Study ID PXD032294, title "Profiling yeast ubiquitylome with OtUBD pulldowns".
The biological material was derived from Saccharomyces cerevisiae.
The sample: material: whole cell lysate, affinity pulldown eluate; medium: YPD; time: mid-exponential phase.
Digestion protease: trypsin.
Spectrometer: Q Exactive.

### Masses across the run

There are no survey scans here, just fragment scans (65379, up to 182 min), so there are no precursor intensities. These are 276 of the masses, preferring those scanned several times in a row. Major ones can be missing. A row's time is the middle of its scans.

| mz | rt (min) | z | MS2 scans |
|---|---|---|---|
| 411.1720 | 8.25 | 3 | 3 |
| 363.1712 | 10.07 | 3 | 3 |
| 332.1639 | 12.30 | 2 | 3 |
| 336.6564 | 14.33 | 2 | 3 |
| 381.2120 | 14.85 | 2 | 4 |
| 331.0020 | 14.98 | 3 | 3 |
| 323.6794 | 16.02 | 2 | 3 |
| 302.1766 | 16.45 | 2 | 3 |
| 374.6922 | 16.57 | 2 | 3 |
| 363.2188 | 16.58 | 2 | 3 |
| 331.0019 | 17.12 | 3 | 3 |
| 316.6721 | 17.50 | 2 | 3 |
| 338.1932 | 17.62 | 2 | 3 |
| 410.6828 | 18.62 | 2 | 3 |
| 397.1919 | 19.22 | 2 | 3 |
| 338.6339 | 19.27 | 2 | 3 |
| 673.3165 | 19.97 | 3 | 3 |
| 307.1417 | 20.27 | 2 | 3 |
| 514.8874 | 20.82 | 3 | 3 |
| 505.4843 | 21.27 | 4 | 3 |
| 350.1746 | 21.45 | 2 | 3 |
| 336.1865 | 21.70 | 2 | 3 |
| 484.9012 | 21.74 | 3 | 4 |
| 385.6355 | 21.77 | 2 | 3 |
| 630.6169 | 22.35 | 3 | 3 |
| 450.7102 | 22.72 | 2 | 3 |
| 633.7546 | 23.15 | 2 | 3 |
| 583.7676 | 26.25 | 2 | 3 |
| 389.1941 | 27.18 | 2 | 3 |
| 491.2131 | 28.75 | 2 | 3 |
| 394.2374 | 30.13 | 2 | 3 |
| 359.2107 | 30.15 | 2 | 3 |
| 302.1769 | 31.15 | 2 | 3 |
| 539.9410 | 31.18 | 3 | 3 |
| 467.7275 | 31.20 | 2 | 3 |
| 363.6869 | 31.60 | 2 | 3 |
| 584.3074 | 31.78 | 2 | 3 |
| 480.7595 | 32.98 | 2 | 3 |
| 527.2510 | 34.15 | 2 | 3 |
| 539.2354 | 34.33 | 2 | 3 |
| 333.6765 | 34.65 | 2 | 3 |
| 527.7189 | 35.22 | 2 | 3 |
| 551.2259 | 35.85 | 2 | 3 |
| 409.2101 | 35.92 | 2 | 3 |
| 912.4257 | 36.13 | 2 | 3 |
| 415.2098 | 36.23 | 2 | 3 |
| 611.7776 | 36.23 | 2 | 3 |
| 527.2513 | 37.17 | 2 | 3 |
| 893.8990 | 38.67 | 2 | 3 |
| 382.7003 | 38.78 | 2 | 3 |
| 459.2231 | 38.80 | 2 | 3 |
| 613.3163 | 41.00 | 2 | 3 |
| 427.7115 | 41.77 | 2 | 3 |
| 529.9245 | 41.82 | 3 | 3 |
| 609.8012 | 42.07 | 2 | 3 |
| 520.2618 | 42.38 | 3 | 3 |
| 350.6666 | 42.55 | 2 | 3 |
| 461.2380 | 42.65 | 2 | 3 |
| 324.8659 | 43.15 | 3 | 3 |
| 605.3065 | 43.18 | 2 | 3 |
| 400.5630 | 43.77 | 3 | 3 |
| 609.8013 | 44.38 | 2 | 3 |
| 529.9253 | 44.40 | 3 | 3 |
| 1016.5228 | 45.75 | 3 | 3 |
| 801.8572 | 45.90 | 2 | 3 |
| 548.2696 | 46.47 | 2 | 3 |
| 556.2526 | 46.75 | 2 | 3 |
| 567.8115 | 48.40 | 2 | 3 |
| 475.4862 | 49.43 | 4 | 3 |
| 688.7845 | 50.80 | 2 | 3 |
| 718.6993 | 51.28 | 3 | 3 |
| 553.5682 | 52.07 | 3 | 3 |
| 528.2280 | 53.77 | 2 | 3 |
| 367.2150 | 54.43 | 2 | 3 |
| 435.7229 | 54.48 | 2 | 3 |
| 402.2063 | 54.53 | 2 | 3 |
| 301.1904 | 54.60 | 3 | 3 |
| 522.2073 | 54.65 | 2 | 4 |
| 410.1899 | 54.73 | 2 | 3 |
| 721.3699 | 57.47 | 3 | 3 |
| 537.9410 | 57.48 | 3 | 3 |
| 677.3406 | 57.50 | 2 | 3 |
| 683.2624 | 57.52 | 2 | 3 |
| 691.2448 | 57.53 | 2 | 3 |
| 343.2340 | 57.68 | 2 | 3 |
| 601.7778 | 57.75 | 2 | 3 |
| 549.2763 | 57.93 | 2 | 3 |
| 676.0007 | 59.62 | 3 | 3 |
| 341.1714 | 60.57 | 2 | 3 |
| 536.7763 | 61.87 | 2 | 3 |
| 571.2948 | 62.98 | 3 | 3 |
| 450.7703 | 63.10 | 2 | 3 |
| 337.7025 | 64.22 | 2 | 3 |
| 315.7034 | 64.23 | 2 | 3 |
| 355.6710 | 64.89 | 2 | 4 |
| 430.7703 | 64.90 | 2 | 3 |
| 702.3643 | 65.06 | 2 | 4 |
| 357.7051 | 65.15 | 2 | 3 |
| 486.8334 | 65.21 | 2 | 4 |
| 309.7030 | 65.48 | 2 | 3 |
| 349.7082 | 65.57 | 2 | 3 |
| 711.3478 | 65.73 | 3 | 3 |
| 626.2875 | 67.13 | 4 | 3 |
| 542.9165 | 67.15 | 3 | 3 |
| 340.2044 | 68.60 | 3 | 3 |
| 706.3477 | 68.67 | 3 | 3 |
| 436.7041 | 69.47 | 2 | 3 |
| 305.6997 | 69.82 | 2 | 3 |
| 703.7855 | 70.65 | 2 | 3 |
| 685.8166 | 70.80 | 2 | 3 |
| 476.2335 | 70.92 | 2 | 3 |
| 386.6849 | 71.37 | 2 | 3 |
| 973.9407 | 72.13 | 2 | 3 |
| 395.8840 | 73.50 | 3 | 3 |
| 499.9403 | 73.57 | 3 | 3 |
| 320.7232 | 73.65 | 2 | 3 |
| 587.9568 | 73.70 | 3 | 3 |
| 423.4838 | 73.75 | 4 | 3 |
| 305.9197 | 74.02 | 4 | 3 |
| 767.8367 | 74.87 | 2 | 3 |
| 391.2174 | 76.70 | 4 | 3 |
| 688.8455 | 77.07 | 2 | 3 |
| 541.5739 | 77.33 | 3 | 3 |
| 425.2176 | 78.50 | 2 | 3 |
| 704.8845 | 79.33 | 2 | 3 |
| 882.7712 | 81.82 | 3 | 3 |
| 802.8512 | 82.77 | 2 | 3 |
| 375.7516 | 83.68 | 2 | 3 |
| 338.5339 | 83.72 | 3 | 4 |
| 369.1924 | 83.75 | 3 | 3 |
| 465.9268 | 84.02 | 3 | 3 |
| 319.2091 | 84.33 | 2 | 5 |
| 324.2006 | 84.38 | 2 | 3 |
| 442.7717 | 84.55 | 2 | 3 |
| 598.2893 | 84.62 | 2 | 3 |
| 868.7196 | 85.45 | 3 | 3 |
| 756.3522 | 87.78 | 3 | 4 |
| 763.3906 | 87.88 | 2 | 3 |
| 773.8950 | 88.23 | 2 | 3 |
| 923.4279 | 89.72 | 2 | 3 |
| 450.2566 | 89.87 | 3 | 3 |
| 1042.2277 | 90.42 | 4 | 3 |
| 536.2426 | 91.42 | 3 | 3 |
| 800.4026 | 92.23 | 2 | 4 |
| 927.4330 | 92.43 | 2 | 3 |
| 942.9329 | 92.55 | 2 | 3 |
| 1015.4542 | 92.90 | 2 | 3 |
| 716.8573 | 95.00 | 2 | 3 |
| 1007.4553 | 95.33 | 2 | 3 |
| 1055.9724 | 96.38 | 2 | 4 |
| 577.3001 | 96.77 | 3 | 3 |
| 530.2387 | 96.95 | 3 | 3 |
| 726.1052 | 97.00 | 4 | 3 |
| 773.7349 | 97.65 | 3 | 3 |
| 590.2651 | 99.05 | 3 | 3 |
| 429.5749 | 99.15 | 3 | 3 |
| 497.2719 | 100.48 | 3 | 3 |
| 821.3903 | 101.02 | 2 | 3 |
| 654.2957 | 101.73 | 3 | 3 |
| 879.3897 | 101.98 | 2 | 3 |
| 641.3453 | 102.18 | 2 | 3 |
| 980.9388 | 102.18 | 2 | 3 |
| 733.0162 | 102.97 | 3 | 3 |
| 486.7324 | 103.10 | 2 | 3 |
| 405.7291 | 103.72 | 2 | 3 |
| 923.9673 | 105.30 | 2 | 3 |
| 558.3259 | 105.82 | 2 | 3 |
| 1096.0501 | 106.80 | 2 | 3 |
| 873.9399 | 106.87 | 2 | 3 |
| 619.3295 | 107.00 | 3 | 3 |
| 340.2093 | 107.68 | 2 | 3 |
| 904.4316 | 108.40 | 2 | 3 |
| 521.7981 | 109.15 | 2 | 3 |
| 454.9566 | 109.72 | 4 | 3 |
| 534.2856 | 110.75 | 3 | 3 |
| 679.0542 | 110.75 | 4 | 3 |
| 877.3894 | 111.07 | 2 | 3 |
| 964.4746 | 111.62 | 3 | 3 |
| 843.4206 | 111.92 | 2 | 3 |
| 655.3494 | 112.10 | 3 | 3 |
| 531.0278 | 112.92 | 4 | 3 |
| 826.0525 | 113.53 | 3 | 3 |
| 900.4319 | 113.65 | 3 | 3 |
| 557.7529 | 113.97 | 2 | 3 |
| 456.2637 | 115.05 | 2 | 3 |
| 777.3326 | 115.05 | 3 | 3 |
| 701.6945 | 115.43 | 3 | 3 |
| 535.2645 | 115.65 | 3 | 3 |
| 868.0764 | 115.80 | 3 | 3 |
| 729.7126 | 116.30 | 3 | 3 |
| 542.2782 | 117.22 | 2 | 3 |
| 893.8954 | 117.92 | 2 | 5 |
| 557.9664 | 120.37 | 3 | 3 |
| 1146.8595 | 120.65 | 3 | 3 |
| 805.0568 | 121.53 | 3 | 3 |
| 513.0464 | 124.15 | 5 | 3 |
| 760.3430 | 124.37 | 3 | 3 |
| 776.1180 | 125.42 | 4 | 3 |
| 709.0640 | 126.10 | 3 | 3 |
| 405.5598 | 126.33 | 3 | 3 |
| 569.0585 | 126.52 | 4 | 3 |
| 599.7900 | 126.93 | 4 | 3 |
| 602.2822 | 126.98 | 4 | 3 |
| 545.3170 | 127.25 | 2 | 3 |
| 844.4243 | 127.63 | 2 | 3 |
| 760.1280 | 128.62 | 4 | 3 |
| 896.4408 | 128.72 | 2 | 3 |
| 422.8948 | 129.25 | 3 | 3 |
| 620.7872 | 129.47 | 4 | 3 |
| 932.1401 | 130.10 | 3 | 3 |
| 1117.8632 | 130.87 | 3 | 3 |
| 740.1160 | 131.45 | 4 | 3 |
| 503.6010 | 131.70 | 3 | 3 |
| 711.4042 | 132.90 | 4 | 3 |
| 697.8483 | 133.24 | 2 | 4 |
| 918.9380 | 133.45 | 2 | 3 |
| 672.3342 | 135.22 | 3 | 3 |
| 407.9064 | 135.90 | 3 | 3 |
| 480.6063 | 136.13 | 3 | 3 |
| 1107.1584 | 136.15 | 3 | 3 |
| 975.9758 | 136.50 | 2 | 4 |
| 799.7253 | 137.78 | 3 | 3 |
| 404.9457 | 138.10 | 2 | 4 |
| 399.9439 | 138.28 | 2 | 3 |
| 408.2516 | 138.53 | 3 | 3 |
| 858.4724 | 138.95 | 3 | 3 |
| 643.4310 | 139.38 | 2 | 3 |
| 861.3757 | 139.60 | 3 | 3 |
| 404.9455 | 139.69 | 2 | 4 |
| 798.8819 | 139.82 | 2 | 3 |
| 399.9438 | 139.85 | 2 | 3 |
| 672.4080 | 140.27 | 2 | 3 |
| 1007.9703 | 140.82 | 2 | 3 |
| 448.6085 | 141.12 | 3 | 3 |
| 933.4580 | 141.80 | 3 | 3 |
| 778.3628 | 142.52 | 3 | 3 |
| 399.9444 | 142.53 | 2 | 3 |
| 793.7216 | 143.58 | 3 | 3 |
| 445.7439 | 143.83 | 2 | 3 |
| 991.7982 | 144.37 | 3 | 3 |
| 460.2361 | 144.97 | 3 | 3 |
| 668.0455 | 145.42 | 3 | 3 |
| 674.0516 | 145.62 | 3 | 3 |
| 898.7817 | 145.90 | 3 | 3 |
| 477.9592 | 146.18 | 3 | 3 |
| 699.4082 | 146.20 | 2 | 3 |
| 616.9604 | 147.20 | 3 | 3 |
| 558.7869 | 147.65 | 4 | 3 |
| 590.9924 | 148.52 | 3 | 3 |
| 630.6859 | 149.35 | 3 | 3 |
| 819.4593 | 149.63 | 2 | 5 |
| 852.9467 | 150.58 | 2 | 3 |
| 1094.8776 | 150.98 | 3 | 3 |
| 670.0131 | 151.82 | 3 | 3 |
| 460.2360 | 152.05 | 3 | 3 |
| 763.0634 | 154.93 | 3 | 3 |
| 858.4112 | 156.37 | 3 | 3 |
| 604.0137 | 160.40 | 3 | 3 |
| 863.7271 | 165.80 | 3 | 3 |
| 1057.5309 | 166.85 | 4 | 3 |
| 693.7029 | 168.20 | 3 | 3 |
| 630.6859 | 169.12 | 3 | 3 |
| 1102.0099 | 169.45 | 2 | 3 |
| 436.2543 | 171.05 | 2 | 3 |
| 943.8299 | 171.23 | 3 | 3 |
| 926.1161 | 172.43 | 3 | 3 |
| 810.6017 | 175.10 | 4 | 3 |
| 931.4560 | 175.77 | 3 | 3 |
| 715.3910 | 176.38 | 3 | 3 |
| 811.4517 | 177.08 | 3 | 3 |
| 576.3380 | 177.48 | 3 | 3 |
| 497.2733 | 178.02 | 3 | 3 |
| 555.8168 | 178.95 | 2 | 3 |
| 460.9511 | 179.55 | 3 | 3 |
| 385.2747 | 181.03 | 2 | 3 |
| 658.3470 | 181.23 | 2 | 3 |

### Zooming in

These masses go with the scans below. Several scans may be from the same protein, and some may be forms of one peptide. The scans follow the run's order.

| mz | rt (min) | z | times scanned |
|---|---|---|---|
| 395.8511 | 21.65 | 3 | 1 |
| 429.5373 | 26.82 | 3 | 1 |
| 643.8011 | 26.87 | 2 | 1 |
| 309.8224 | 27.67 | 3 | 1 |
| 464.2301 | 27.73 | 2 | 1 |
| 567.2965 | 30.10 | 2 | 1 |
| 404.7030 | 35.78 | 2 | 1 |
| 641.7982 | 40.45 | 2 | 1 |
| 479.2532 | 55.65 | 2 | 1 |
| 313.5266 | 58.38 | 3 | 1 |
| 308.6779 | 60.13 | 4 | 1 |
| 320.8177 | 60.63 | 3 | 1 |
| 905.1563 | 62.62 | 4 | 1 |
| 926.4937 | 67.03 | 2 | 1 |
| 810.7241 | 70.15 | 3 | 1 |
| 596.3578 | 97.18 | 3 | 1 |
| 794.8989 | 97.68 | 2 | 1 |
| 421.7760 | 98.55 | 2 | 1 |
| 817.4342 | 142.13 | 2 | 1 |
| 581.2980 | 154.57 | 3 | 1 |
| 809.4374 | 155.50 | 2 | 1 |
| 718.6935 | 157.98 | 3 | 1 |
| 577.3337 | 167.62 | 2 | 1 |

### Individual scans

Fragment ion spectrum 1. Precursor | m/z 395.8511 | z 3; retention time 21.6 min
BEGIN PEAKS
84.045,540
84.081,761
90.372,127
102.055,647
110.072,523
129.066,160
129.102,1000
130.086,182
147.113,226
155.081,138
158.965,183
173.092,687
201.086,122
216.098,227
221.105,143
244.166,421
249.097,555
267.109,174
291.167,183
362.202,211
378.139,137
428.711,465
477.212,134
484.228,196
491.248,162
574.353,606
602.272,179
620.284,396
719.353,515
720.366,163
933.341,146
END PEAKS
Peaks accounted for: imm(E-H2O) 84.045 | imm(K-NH3) 84.081 | imm(E) 102.055 | imm(H) 110.072 | y1-H2O 129.102 | y1-NH3 130.086 | y1 147.113 | a2 173.092 | b2 201.086 | AGS internal 216.098 | y3 291.167 | y4 362.202 | y8++ 428.711 | y9-H2O++ 484.228 | y5 491.248 | y6-H2O 602.272 | y6 620.284 | y7 719.353
Matches:
1) AEEHVEEAGSK, 0.99
Source protein: 20S-pre-rRNA D-site endonuclease NOB1 (NOB1, Q08444)

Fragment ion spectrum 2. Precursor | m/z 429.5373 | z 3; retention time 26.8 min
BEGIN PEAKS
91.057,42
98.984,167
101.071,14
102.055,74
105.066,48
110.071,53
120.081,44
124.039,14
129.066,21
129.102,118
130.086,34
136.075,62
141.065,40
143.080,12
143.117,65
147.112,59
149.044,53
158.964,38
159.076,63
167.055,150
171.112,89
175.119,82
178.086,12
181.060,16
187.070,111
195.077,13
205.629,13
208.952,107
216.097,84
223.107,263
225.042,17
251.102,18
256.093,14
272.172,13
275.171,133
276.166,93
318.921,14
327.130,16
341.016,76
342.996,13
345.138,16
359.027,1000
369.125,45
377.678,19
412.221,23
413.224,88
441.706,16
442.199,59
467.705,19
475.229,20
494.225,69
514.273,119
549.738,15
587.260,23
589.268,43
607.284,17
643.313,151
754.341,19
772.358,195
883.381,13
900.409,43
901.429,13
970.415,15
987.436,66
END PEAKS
Peaks accounted for: imm(Q) 101.071 | imm(E) 102.055 | imm(H) 110.071 | a2 143.117 | b2 171.112 | y1 175.119 | y2 276.166 | ESQ-H2O internal 327.130 | ESQ internal 345.138 | y6-H2O++ 377.678 | y3 413.224 | y7-H2O++ 441.706 | y7-NH3++ 442.199 | y8++ 494.225 | y4 514.273 | y9-H2O++ 549.738 | y10++ 587.260 | y5 643.313 | y6-H2O 754.341 | y6 772.358 | y7-NH3 883.381 | y7 900.409 | y8-NH3 970.415 | y8 987.436
Matches:
1) LGESQEETHTR, 0.99
Source protein: Probable di- and tripeptidase DUG2 (DUG2, P38149)

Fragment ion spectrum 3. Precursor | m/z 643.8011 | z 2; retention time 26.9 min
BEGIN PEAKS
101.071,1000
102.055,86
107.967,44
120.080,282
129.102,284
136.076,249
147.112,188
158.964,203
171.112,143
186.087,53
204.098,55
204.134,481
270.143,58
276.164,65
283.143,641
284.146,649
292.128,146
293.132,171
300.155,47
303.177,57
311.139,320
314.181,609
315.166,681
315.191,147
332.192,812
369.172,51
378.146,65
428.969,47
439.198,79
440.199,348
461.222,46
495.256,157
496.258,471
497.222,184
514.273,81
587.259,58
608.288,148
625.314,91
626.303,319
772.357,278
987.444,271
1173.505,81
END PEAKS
The same neutral mass as scan 2, at another charge and at about the same time. The peaks in common include that scan's b2, y2, y4, y6, y8 and y10++.
Peaks accounted for: imm(Q) 101.071 | imm(E) 102.055 | b2 171.112 | y2 276.164 | b3 300.155 | b4-H2O 369.172 | y4-H2O 496.258 | y4 514.273 | y10++ 587.259 | y6 772.357 | y8 987.444 | y10 1173.505
Matches:
1) LGESQEETHTR, 0.99
Source protein: Probable di- and tripeptidase DUG2 (DUG2, P38149)

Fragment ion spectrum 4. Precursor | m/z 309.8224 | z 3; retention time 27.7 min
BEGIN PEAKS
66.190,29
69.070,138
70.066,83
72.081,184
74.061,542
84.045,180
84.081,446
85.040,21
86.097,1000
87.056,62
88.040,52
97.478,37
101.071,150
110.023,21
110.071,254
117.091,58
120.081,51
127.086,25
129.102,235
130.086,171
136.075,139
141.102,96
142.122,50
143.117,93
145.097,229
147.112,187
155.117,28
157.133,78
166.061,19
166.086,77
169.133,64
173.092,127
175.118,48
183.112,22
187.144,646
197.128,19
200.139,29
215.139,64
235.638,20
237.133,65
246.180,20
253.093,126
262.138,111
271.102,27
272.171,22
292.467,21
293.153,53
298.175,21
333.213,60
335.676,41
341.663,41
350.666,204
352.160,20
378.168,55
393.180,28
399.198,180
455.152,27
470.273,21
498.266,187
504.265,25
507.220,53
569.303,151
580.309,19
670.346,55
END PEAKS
Peaks accounted for: imm(V) 72.081 | y1++ 74.061 | imm(K-NH3) 84.081 | imm(L/I) 86.097 | a1 87.056 | imm(D) 88.040 | imm(H) 110.071 | y1-H2O 129.102 | y1-NH3 130.086 | y1 147.112 | a2 200.139 | y4++ 235.638 | y2 246.180 | y5++ 293.153 | y3 333.213 | y6-H2O++ 341.663 | y6++ 350.666 | DDHS internal 455.152 | y4 470.273
Matches:
1) NIDDHSVK, 0.99
Source protein: AP-1 accessory protein LAA1 (LAA1, P39526)

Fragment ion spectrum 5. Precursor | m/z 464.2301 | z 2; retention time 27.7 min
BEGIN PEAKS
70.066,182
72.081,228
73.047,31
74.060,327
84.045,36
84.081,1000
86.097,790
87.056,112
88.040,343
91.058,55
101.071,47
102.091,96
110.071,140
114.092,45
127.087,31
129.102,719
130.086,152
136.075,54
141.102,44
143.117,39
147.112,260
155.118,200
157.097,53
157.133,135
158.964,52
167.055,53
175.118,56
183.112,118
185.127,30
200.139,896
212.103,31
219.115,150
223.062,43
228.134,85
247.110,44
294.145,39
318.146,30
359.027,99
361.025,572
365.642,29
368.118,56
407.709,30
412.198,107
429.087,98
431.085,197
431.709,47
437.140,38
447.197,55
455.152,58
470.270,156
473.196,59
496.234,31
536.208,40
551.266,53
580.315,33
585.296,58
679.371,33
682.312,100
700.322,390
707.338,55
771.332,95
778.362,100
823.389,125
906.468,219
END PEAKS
Peaks accounted for: imm(V) 72.081 | imm(K-NH3) 84.081 | imm(L/I) 86.097 | a1 87.056 | imm(D) 88.040 | imm(H) 110.071 | y1-H2O 129.102 | y1-NH3 130.086 | y1 147.112 | a2 200.139 | b2 228.134 | DDH internal 368.118 | DDHS internal 455.152 | y4 470.270 | y5 585.296 | y6-H2O 682.312 | y6 700.322
Matches:
1) NIDDHSVK, 0.95
Source protein: AP-1 accessory protein LAA1 (LAA1, P39526)

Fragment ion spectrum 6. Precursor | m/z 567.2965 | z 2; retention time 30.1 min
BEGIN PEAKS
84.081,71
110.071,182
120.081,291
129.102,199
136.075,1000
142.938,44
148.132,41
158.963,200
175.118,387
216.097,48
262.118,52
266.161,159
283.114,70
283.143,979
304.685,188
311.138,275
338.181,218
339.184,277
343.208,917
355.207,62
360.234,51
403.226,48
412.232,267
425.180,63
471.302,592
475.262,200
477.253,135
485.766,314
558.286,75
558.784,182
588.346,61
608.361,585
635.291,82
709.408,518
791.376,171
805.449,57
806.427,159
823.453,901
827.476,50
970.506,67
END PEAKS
Peaks accounted for: imm(K-NH3) 84.081 | imm(H) 110.071 | imm(F) 120.081 | imm(Y) 136.075 | y1 175.118 | NT internal 216.097 | FN internal 262.118 | HK internal 266.161 | a2 283.143 | y5++ 304.685 | b2 311.138 | y3 343.208 | y6++ 355.207 | y7-H2O++ 403.226 | y7++ 412.232 | b3 425.180 | y4 471.302 | y8-NH3++ 477.253 | y8++ 485.766 | precursor-H2O++ 558.286 | precursor-NH3++ 558.784 | y5 608.361 | y6 709.408 | b6 791.376 | y7-NH3 806.427 | y7 823.453
Matches:
1) YFNTHKPAR, 0.99
Source protein: Protein HMF1 (HMF1, P40037)

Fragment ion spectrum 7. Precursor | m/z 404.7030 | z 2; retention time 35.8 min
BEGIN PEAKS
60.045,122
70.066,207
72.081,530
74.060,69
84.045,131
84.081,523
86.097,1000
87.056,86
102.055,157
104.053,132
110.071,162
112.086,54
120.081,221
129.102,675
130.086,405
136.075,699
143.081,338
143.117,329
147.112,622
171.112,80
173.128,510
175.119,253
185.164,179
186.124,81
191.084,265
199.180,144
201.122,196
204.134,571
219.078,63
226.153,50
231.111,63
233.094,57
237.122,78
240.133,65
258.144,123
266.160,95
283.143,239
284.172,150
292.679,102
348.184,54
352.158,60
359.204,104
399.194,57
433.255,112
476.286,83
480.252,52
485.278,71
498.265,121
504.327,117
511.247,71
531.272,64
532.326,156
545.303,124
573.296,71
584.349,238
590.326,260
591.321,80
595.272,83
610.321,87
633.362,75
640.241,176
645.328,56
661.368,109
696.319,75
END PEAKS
Peaks accounted for: a1 60.045 | imm(T) 74.060 | imm(L/I) 86.097 | imm(N) 87.056 | imm(M) 104.053 | imm(R-NH3) 112.086 | y1 175.119 | a2 191.084 | b2 219.078 | y4 476.286 | y5-NH3 573.296 | y5 590.326
Matches:
1) SMNTLSR, 0.55
2) M[+15.9949]ARASEK, 0.10
More than one peptide fits the precursor and some of the fragments.
Source protein: AP-1 accessory protein LAA1 (LAA1, P39526), if the peptide is right

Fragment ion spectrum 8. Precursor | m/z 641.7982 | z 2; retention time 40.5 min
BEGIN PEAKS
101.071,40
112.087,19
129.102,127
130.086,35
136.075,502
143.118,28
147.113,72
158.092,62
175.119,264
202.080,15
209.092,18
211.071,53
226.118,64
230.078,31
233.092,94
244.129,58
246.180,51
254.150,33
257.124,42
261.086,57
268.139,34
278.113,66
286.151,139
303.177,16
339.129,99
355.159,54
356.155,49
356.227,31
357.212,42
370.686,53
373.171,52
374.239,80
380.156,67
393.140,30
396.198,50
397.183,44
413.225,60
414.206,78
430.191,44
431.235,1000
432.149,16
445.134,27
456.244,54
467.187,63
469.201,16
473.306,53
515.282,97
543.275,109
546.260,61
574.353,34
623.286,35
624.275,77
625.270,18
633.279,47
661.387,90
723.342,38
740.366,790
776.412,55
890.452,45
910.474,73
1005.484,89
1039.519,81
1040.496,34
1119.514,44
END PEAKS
Peaks accounted for: imm(Q) 101.071 | y1-H2O 129.102 | y1-NH3 130.086 | imm(Y) 136.075 | y1 147.113 | y2 246.180 | b2-NH3 261.086 | b2 278.113 | y3-H2O 356.227 | y3-NH3 357.212 | y3 374.239 | b3 393.140 | y4 473.306 | y5 574.353 | precursor-NH3++ 633.279 | y6 661.387 | y7 776.412 | y8 890.452 | y9 1005.484 | y10 1119.514
Matches:
1) YNDNDSTVQVK, 0.99
Source protein: AP-1 accessory protein LAA1 (LAA1, P39526)

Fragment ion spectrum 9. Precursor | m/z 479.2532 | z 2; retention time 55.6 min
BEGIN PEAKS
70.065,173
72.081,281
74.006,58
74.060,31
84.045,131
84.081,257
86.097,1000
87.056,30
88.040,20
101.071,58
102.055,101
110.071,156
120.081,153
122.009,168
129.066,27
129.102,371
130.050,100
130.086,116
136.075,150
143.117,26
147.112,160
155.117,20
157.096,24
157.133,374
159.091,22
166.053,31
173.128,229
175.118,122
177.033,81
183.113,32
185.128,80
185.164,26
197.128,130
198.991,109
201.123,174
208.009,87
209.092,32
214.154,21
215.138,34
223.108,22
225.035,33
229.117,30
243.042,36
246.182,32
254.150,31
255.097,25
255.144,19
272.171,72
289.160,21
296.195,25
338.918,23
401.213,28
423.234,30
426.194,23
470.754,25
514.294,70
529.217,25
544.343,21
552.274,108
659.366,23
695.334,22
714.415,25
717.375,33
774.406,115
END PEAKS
Peaks accounted for: imm(P) 70.065 | imm(E-H2O) 84.045 | imm(L/I) 86.097 | imm(N) 87.056 | a1 102.055 | y1 175.118 | y2-NH3 255.144 | y2 272.171 | y3 401.213 | b4-H2O 426.194 | y4 514.294 | y6 714.415
Matches:
1) ENSLIEPR, 0.98
Source protein: AP-1 accessory protein LAA1 (LAA1, P39526)

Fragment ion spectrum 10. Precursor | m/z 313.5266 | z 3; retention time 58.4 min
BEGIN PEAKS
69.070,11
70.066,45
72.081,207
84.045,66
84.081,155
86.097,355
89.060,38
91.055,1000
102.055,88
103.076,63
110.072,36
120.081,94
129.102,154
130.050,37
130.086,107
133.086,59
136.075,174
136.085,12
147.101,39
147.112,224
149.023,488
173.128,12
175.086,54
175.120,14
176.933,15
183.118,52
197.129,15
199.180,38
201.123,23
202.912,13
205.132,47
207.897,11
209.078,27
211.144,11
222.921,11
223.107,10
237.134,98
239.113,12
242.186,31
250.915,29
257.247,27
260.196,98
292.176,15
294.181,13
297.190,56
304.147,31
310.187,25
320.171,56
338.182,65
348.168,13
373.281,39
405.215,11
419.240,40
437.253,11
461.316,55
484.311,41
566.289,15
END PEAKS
Peaks accounted for: imm(V) 72.081 | imm(E-H2O) 84.045 | imm(K-NH3) 84.081 | imm(L/I) 86.097 | imm(E) 102.055 | imm(H) 110.072 | y1-H2O 129.102 | y1-NH3 130.086 | y1 147.112 | b2 237.134 | y2-H2O 242.186 | y2 260.196 | a3 310.187 | b3-H2O 320.171 | b3 338.182 | y3 373.281 | b4-H2O 419.240 | b4 437.253 | y4-H2O 484.311 | b5 566.289
Matches:
1) VHTVEILK, 0.99
Source protein: AP-1 accessory protein LAA1 (LAA1, P39526)

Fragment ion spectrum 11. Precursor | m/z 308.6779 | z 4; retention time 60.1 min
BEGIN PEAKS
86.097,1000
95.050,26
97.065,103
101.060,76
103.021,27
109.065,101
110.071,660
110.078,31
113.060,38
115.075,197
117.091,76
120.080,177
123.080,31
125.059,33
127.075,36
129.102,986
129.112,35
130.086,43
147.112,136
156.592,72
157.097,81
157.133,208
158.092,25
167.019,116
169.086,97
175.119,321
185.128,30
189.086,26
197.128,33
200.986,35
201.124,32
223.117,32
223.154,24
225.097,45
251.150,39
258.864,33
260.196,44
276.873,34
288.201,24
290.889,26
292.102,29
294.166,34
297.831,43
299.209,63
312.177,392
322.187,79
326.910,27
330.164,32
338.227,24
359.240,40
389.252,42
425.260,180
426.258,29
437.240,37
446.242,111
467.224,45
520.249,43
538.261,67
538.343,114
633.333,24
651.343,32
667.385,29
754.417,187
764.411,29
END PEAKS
Peaks accounted for: imm(L/I) 86.097 | imm(H) 110.071 | a2 129.102 | imm(R) 129.112 | y2++ 156.592 | b2 157.097 | AL-CO internal 157.133 | y1-NH3 158.092 | y1 175.119 | AL internal 185.128 | LH-CO internal 223.154 | HS internal 225.097 | LH internal 251.150 | y2-H2O 294.166 | y7+++ 297.831 | y2 312.177 | ALH internal 322.187 | SEL internal 330.164 | y3 425.260 | y7-H2O++ 437.240 | y7++ 446.242 | LHSE internal 467.224 | y4 538.343 | y5 667.385 | y6 754.417
Matches:
1) GVALHSELIHR, 0.99
Source protein: Probable di- and tripeptidase DUG2 (DUG2, P38149)

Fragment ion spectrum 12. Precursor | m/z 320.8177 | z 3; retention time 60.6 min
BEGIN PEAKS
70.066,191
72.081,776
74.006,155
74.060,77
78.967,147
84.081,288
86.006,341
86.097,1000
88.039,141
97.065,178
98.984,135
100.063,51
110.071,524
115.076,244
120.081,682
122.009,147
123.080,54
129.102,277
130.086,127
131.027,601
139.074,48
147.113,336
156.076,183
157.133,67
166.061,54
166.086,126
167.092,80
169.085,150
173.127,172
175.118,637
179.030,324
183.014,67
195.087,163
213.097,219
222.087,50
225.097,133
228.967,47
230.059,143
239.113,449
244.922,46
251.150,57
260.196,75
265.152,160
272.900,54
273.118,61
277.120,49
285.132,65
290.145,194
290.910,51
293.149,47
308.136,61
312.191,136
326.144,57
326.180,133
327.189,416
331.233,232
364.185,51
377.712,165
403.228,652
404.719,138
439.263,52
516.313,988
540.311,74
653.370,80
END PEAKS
Peaks accounted for: imm(T) 74.060 | imm(L/I) 86.097 | imm(D) 88.039 | imm(H) 110.071 | y1 175.118 | a2 179.030 | y2-NH3 273.118 | y2 290.145 | y5++ 327.189 | y6++ 377.712 | y3 403.228 | y4 516.313 | y5 653.370
Matches:
1) GC[+45.9877]THILDR, 0.99
Source protein: Mitochondrial-processing peptidase subunit alpha (MAS2, P11914)

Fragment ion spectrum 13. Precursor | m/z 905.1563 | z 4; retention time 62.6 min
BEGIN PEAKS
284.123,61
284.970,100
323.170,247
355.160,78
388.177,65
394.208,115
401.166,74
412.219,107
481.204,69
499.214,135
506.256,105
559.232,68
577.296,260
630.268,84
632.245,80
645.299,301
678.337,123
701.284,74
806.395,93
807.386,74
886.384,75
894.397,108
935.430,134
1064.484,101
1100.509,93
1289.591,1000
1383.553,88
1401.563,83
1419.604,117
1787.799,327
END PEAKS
Peaks accounted for: PEG internal 284.123 | PQE internal 355.160 | y3-NH3 388.177 | PSTD internal 401.166 | PAATA internal 412.219 | PEGSQ internal 499.214 | y4 506.256 | PSTDAS internal 559.232 | y5 577.296 | b6 632.245 | y11++ 645.299 | y6 678.337 | y7 806.395 | y16++ 894.397 | y8 935.430 | y9 1064.484 | y11 1289.591 | b15-H2O 1401.563 | y16 1787.799
Matches:
1) ENSTEASPSTDASAAPAATAPEGSQPQEEQTATTER, 0.90
Source protein: UV excision repair protein RAD23 (RAD23, P32628)

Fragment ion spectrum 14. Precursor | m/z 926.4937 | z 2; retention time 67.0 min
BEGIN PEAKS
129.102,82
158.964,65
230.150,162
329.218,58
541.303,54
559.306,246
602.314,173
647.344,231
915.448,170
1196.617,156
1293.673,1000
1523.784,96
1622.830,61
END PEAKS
Peaks accounted for: b2 230.150 | b3 329.218 | b5-H2O 541.303 | b5 559.306 | y6 602.314 | y13++ 647.344 | y9 915.448 | y12 1196.617 | y13 1293.673 | b15 1523.784 | y16 1622.830
Matches:
1) TKVTEPPIAPESATTPGR, 0.90
Source protein: UV excision repair protein RAD23 (RAD23, P32628)

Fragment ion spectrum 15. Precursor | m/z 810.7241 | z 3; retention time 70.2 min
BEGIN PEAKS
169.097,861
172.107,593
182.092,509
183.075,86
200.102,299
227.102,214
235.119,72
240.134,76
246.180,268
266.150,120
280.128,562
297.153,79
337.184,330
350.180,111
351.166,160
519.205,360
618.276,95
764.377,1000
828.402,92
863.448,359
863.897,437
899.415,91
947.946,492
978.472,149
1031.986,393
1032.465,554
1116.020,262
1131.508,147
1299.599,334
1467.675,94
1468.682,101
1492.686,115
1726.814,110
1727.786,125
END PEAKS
Peaks accounted for: AP internal 169.097 | a2 172.107 | b2-H2O 182.092 | b2-NH3 183.075 | b2 200.102 | PE internal 227.102 | PH internal 235.119 | APA internal 240.134 | y2 246.180 | PAP internal 266.150 | b3-NH3 280.128 | b3 297.153 | APAP internal 337.184 | b4-H2O 350.180 | b4-NH3 351.166 | PEYE internal 519.205 | PEYEV internal 618.276 | y6 764.377 | y7 863.448 | y14++ 863.897 | y15++ 899.415 | y16++ 947.946 | y8 978.472 | y18++ 1031.986 | y20++ 1116.020 | y12 1492.686
Matches:
1) QAPAPAPAPHEQQEDVPEYEVK, 0.99
Source protein: Protein interacting with Hsp90 1 (PIH1, P38768)

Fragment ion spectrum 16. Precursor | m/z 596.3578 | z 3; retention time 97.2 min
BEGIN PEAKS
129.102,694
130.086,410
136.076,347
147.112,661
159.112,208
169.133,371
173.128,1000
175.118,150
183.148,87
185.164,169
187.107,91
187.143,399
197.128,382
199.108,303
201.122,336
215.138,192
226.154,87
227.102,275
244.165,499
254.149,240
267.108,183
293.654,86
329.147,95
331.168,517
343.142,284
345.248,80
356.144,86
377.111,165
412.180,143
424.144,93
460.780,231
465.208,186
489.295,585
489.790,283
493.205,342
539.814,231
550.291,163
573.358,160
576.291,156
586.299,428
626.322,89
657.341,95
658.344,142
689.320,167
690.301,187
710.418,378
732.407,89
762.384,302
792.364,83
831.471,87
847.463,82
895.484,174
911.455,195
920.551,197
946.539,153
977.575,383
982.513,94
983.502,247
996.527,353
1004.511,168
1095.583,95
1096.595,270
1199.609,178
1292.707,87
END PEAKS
Peaks accounted for: nothing assigned
Matches: no reliable match

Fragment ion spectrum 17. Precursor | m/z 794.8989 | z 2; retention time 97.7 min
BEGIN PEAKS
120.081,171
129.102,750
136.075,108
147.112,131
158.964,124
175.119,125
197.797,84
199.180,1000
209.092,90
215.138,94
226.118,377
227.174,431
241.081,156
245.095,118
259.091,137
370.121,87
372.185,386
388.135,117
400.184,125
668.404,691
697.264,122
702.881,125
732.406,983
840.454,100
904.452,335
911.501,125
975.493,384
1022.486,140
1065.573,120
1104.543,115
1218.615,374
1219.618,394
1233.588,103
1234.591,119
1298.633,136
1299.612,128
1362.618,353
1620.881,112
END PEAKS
Peaks accounted for: y1 175.119 | a2 199.180 | b2 227.174 | EEE-H2O internal 370.121 | EEE internal 388.135 | y6-CH4SO 668.404 | y6 732.406 | y8-CH4SO 840.454 | y8 904.452 | y9 975.493 | y10 1104.543 | y11 1233.588 | y11 isotope 1234.591 | y12 1362.618
Matches:
1) IIEEEAGDPM[+15.9949]SILR, 0.99
Source protein: Protein interacting with Hsp90 1 (PIH1, P38768)

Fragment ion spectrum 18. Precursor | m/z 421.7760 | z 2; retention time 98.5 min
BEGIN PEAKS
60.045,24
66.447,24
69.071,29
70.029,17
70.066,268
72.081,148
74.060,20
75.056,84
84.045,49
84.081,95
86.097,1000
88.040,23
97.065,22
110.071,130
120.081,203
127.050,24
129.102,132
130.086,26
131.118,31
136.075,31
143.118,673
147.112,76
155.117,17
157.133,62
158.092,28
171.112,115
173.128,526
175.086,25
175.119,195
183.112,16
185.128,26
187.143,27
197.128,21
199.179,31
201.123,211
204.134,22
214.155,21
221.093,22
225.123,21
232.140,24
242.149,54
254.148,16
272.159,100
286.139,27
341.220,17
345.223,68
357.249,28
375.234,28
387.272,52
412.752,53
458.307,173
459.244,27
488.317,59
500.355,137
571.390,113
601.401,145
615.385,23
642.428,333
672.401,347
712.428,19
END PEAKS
Peaks accounted for: a1 60.045 | imm(L/I) 86.097 | IG-CO internal 143.118 | IA-CO internal 157.133 | y1-NH3 158.092 | IG internal 171.112 | a2 173.128 | y1 175.119 | b2-H2O 183.112 | IA internal 185.128 | b2 201.123 | y2 232.140 | b3-H2O 254.148 | b3 272.159 | y3 345.223 | y4 458.307 | y5 571.390 | y6 642.428
Matches:
1) SIAIIIGR, 0.99
Source protein: Partitioning protein REP2 (REP2, P03872)

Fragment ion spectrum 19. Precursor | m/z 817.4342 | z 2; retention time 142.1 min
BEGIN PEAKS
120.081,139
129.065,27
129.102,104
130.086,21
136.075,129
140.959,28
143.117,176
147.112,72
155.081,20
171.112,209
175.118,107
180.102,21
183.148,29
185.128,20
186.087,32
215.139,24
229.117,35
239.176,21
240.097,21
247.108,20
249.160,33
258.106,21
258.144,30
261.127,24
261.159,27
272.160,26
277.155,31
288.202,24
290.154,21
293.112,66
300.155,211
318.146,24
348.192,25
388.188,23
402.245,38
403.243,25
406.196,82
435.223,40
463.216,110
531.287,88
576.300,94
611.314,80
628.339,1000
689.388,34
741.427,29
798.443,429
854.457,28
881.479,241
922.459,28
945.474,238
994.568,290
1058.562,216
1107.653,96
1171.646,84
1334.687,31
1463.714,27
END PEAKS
Peaks accounted for: imm(Y) 136.075 | a2 143.117 | b2 171.112 | y1 175.118 | VE internal 229.117 | YL-CO internal 249.160 | LM[+15.9949] internal 261.127 | a3 272.160 | YL internal 277.155 | y2 288.202 | EY internal 293.112 | b3 300.155 | LM[+15.9949]G internal 318.146 | EYL-H2O internal 388.188 | y3 402.245 | EYL internal 406.196 | a4 435.223 | b4 463.216 | y4 531.287 | b5 576.300 | y5-NH3 611.314 | y5 628.339 | b6 689.388 | y6 741.427 | y7 798.443 | y8-CH4SO 881.479 | y8 945.474 | y9-CH4SO 994.568 | y9 1058.562 | y10-CH4SO 1107.653 | y10 1171.646
Matches:
1) AVEYLLM[+15.9949]GIPENLR, 0.99
Source protein: UV excision repair protein RAD23 (RAD23, P32628)

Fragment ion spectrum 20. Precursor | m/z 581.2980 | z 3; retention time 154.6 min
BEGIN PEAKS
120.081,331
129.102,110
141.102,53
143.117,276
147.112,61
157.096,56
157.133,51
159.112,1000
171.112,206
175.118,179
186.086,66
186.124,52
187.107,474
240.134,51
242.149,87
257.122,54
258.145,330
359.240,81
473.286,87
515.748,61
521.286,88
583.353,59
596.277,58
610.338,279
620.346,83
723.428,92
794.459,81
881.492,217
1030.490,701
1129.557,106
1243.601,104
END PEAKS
Peaks accounted for: VA-CO internal 143.117 | a2 159.112 | VA internal 171.112 | y1 175.118 | AN internal 186.086 | b2 187.107 | b3-H2O 240.134 | AVA internal 242.149 | AAN internal 257.122 | b3 258.145 | y3 359.240 | y4 473.286 | y9++ 515.748 | y5 610.338 | y6 723.428 | y7 794.459 | y8 881.492 | y9 1030.490 | y10 1129.557 | y11 1243.601
Matches:
1) SVAVAANVC[+45.9877]SALHNALR, 0.99
Source protein: AP-1 accessory protein LAA1 (LAA1, P39526)

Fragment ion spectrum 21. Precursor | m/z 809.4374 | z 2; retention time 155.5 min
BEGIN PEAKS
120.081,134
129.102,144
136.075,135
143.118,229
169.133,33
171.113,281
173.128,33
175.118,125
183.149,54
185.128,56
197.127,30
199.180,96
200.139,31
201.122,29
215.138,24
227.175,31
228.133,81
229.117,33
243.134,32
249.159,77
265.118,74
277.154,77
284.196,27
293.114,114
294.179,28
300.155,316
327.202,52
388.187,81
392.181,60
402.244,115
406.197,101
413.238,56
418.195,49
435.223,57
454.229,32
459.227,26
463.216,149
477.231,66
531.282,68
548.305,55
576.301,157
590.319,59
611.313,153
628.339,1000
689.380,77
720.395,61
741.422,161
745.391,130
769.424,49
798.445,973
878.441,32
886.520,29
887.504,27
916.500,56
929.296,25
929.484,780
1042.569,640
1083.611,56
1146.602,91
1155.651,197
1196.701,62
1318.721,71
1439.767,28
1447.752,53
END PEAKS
Relative to scan 19, the neutral mass is about 15.99 Da lighter. Shared peaks include scan 19's b5, b6, y1, y3, y4, y5, y6 and y7. Moved by the same mass: that scan's y8 to 929.484, y9 to 1042.569, y10 to 1155.651.
Peaks accounted for: imm(Y) 136.075 | a2 143.118 | b2 171.113 | y1 175.118 | LL-CO internal 199.180 | NL-CO internal 200.139 | VE-CO internal 201.122 | LL internal 227.175 | NL internal 228.133 | VE internal 229.117 | YL-CO internal 249.159 | EY-CO internal 265.118 | YL internal 277.154 | EY internal 293.114 | b3 300.155 | EYL-H2O internal 388.187 | VEY internal 392.181 | y3 402.244 | EYL internal 406.197 | a4 435.223 | IPEN internal 454.229 | b4 463.216 | y4 531.282 | a5 548.305 | b5 576.301 | y5-NH3 611.313 | y5 628.339 | b6 689.380 | y6 741.422 | y7 798.445 | y8 929.484 | y9 1042.569 | y10 1155.651 | y11 1318.721 | y12 1447.752
Matches:
1) AVEYLLMGIPENLR, 0.99
Source protein: UV excision repair protein RAD23 (RAD23, P32628)

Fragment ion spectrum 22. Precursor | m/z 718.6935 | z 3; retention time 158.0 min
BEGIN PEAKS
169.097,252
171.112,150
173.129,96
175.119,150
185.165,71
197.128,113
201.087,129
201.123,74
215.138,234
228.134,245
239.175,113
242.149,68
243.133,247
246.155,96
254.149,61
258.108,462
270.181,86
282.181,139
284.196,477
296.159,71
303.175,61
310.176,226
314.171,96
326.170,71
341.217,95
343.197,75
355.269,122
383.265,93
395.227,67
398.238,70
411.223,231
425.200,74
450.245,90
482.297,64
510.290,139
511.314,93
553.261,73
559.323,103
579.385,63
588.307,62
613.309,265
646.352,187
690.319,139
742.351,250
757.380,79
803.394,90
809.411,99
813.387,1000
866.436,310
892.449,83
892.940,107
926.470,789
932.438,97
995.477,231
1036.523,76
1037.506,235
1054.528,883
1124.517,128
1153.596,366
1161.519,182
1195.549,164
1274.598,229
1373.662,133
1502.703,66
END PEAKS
Peaks accounted for: b3 258.108 | y2 310.176 | y3 425.200 | y4 553.261 | y5 690.319 | y6 803.394 | y15++ 892.449 | y7 932.438 | b18-H2O++ 995.477 | y9 1161.519 | y10 1274.598 | y11 1373.662 | y12 1502.703
Matches:
1) GAELPALEVLNDELHQDYK, 0.99
Source protein: Protein interacting with Hsp90 1 (PIH1, P38768)

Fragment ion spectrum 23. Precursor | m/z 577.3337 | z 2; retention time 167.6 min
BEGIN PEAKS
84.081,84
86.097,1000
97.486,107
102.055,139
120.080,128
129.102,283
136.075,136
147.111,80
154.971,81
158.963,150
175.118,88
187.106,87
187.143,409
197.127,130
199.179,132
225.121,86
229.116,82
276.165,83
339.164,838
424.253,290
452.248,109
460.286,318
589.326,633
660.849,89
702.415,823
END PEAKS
Peaks accounted for: imm(L/I) 86.097 | imm(E) 102.055 | y1 175.118 | a2 197.127 | b2 225.121 | y2 276.165 | b3 339.164 | a4 424.253 | b4 452.248 | y4 460.286 | y5 589.326 | y6 702.415
Matches:
1) [-17.0265]-QLNILEALTR, 0.99
Source protein: Peroxisomal ATPase PEX6 (PEX6, P33760)

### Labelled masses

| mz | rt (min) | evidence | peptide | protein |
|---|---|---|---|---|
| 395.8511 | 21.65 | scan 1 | AEEHVEEAGSK | NOB1 |
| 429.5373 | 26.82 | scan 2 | LGESQEETHTR | DUG2 |
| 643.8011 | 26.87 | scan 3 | LGESQEETHTR | DUG2 |
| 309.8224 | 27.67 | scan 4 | NIDDHSVK | LAA1 |
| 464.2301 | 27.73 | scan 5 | NIDDHSVK | LAA1 |
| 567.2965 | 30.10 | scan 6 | YFNTHKPAR | HMF1 |
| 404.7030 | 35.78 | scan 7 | SMNTLSR (uncertain) | LAA1, if the peptide is right |
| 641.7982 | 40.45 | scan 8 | YNDNDSTVQVK | LAA1 |
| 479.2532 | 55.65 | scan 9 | ENSLIEPR | LAA1 |
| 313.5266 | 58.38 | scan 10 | VHTVEILK | LAA1 |
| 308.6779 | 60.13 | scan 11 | GVALHSELIHR | DUG2 |
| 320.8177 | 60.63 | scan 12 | GC[+45.9877]THILDR | MAS2 |
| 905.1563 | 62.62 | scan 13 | ENSTEASPSTDASAAPAATAPEGSQPQEEQTATTER | RAD23 |
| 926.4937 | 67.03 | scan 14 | TKVTEPPIAPESATTPGR | RAD23 |
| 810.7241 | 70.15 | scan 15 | QAPAPAPAPHEQQEDVPEYEVK | PIH1 |
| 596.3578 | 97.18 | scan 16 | unlabelled | - |
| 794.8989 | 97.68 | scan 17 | IIEEEAGDPM[+15.9949]SILR | PIH1 |
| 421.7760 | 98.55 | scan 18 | SIAIIIGR | REP2 |
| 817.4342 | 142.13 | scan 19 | AVEYLLM[+15.9949]GIPENLR | RAD23 |
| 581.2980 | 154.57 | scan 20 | SVAVAANVC[+45.9877]SALHNALR | LAA1 |
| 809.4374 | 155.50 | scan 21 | AVEYLLMGIPENLR | RAD23 |
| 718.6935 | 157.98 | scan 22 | GAELPALEVLNDELHQDYK | PIH1 |
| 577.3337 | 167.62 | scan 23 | [-17.0265]-QLNILEALTR | PEX6 |

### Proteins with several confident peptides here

- Scans 2, 3 and 11: 2 peptides of Probable di- and tripeptidase DUG2 (DUG2, P38149). These scans cover residues 6-16 and 60-70 of its 878 residues.
- Scans 4, 5, 8, 9, 10 and 20: 5 peptides of AP-1 accessory protein LAA1 (LAA1, P39526). These scans cover residues 493-500, 897-913, 1536-1546, 1551-1558 and 1614-1621 of its 2014 residues. Scan 7 may belong here too.
- Scans 13, 14, 19 and 21: 3 peptides of UV excision repair protein RAD23 (RAD23, P32628). These scans cover residues 80-133 and 179-192 of its 398 residues.
- Scans 15, 17 and 22: 3 peptides of Protein interacting with Hsp90 1 (PIH1, P38768). These scans cover residues 165-183, 189-202 and 249-270 of its 344 residues.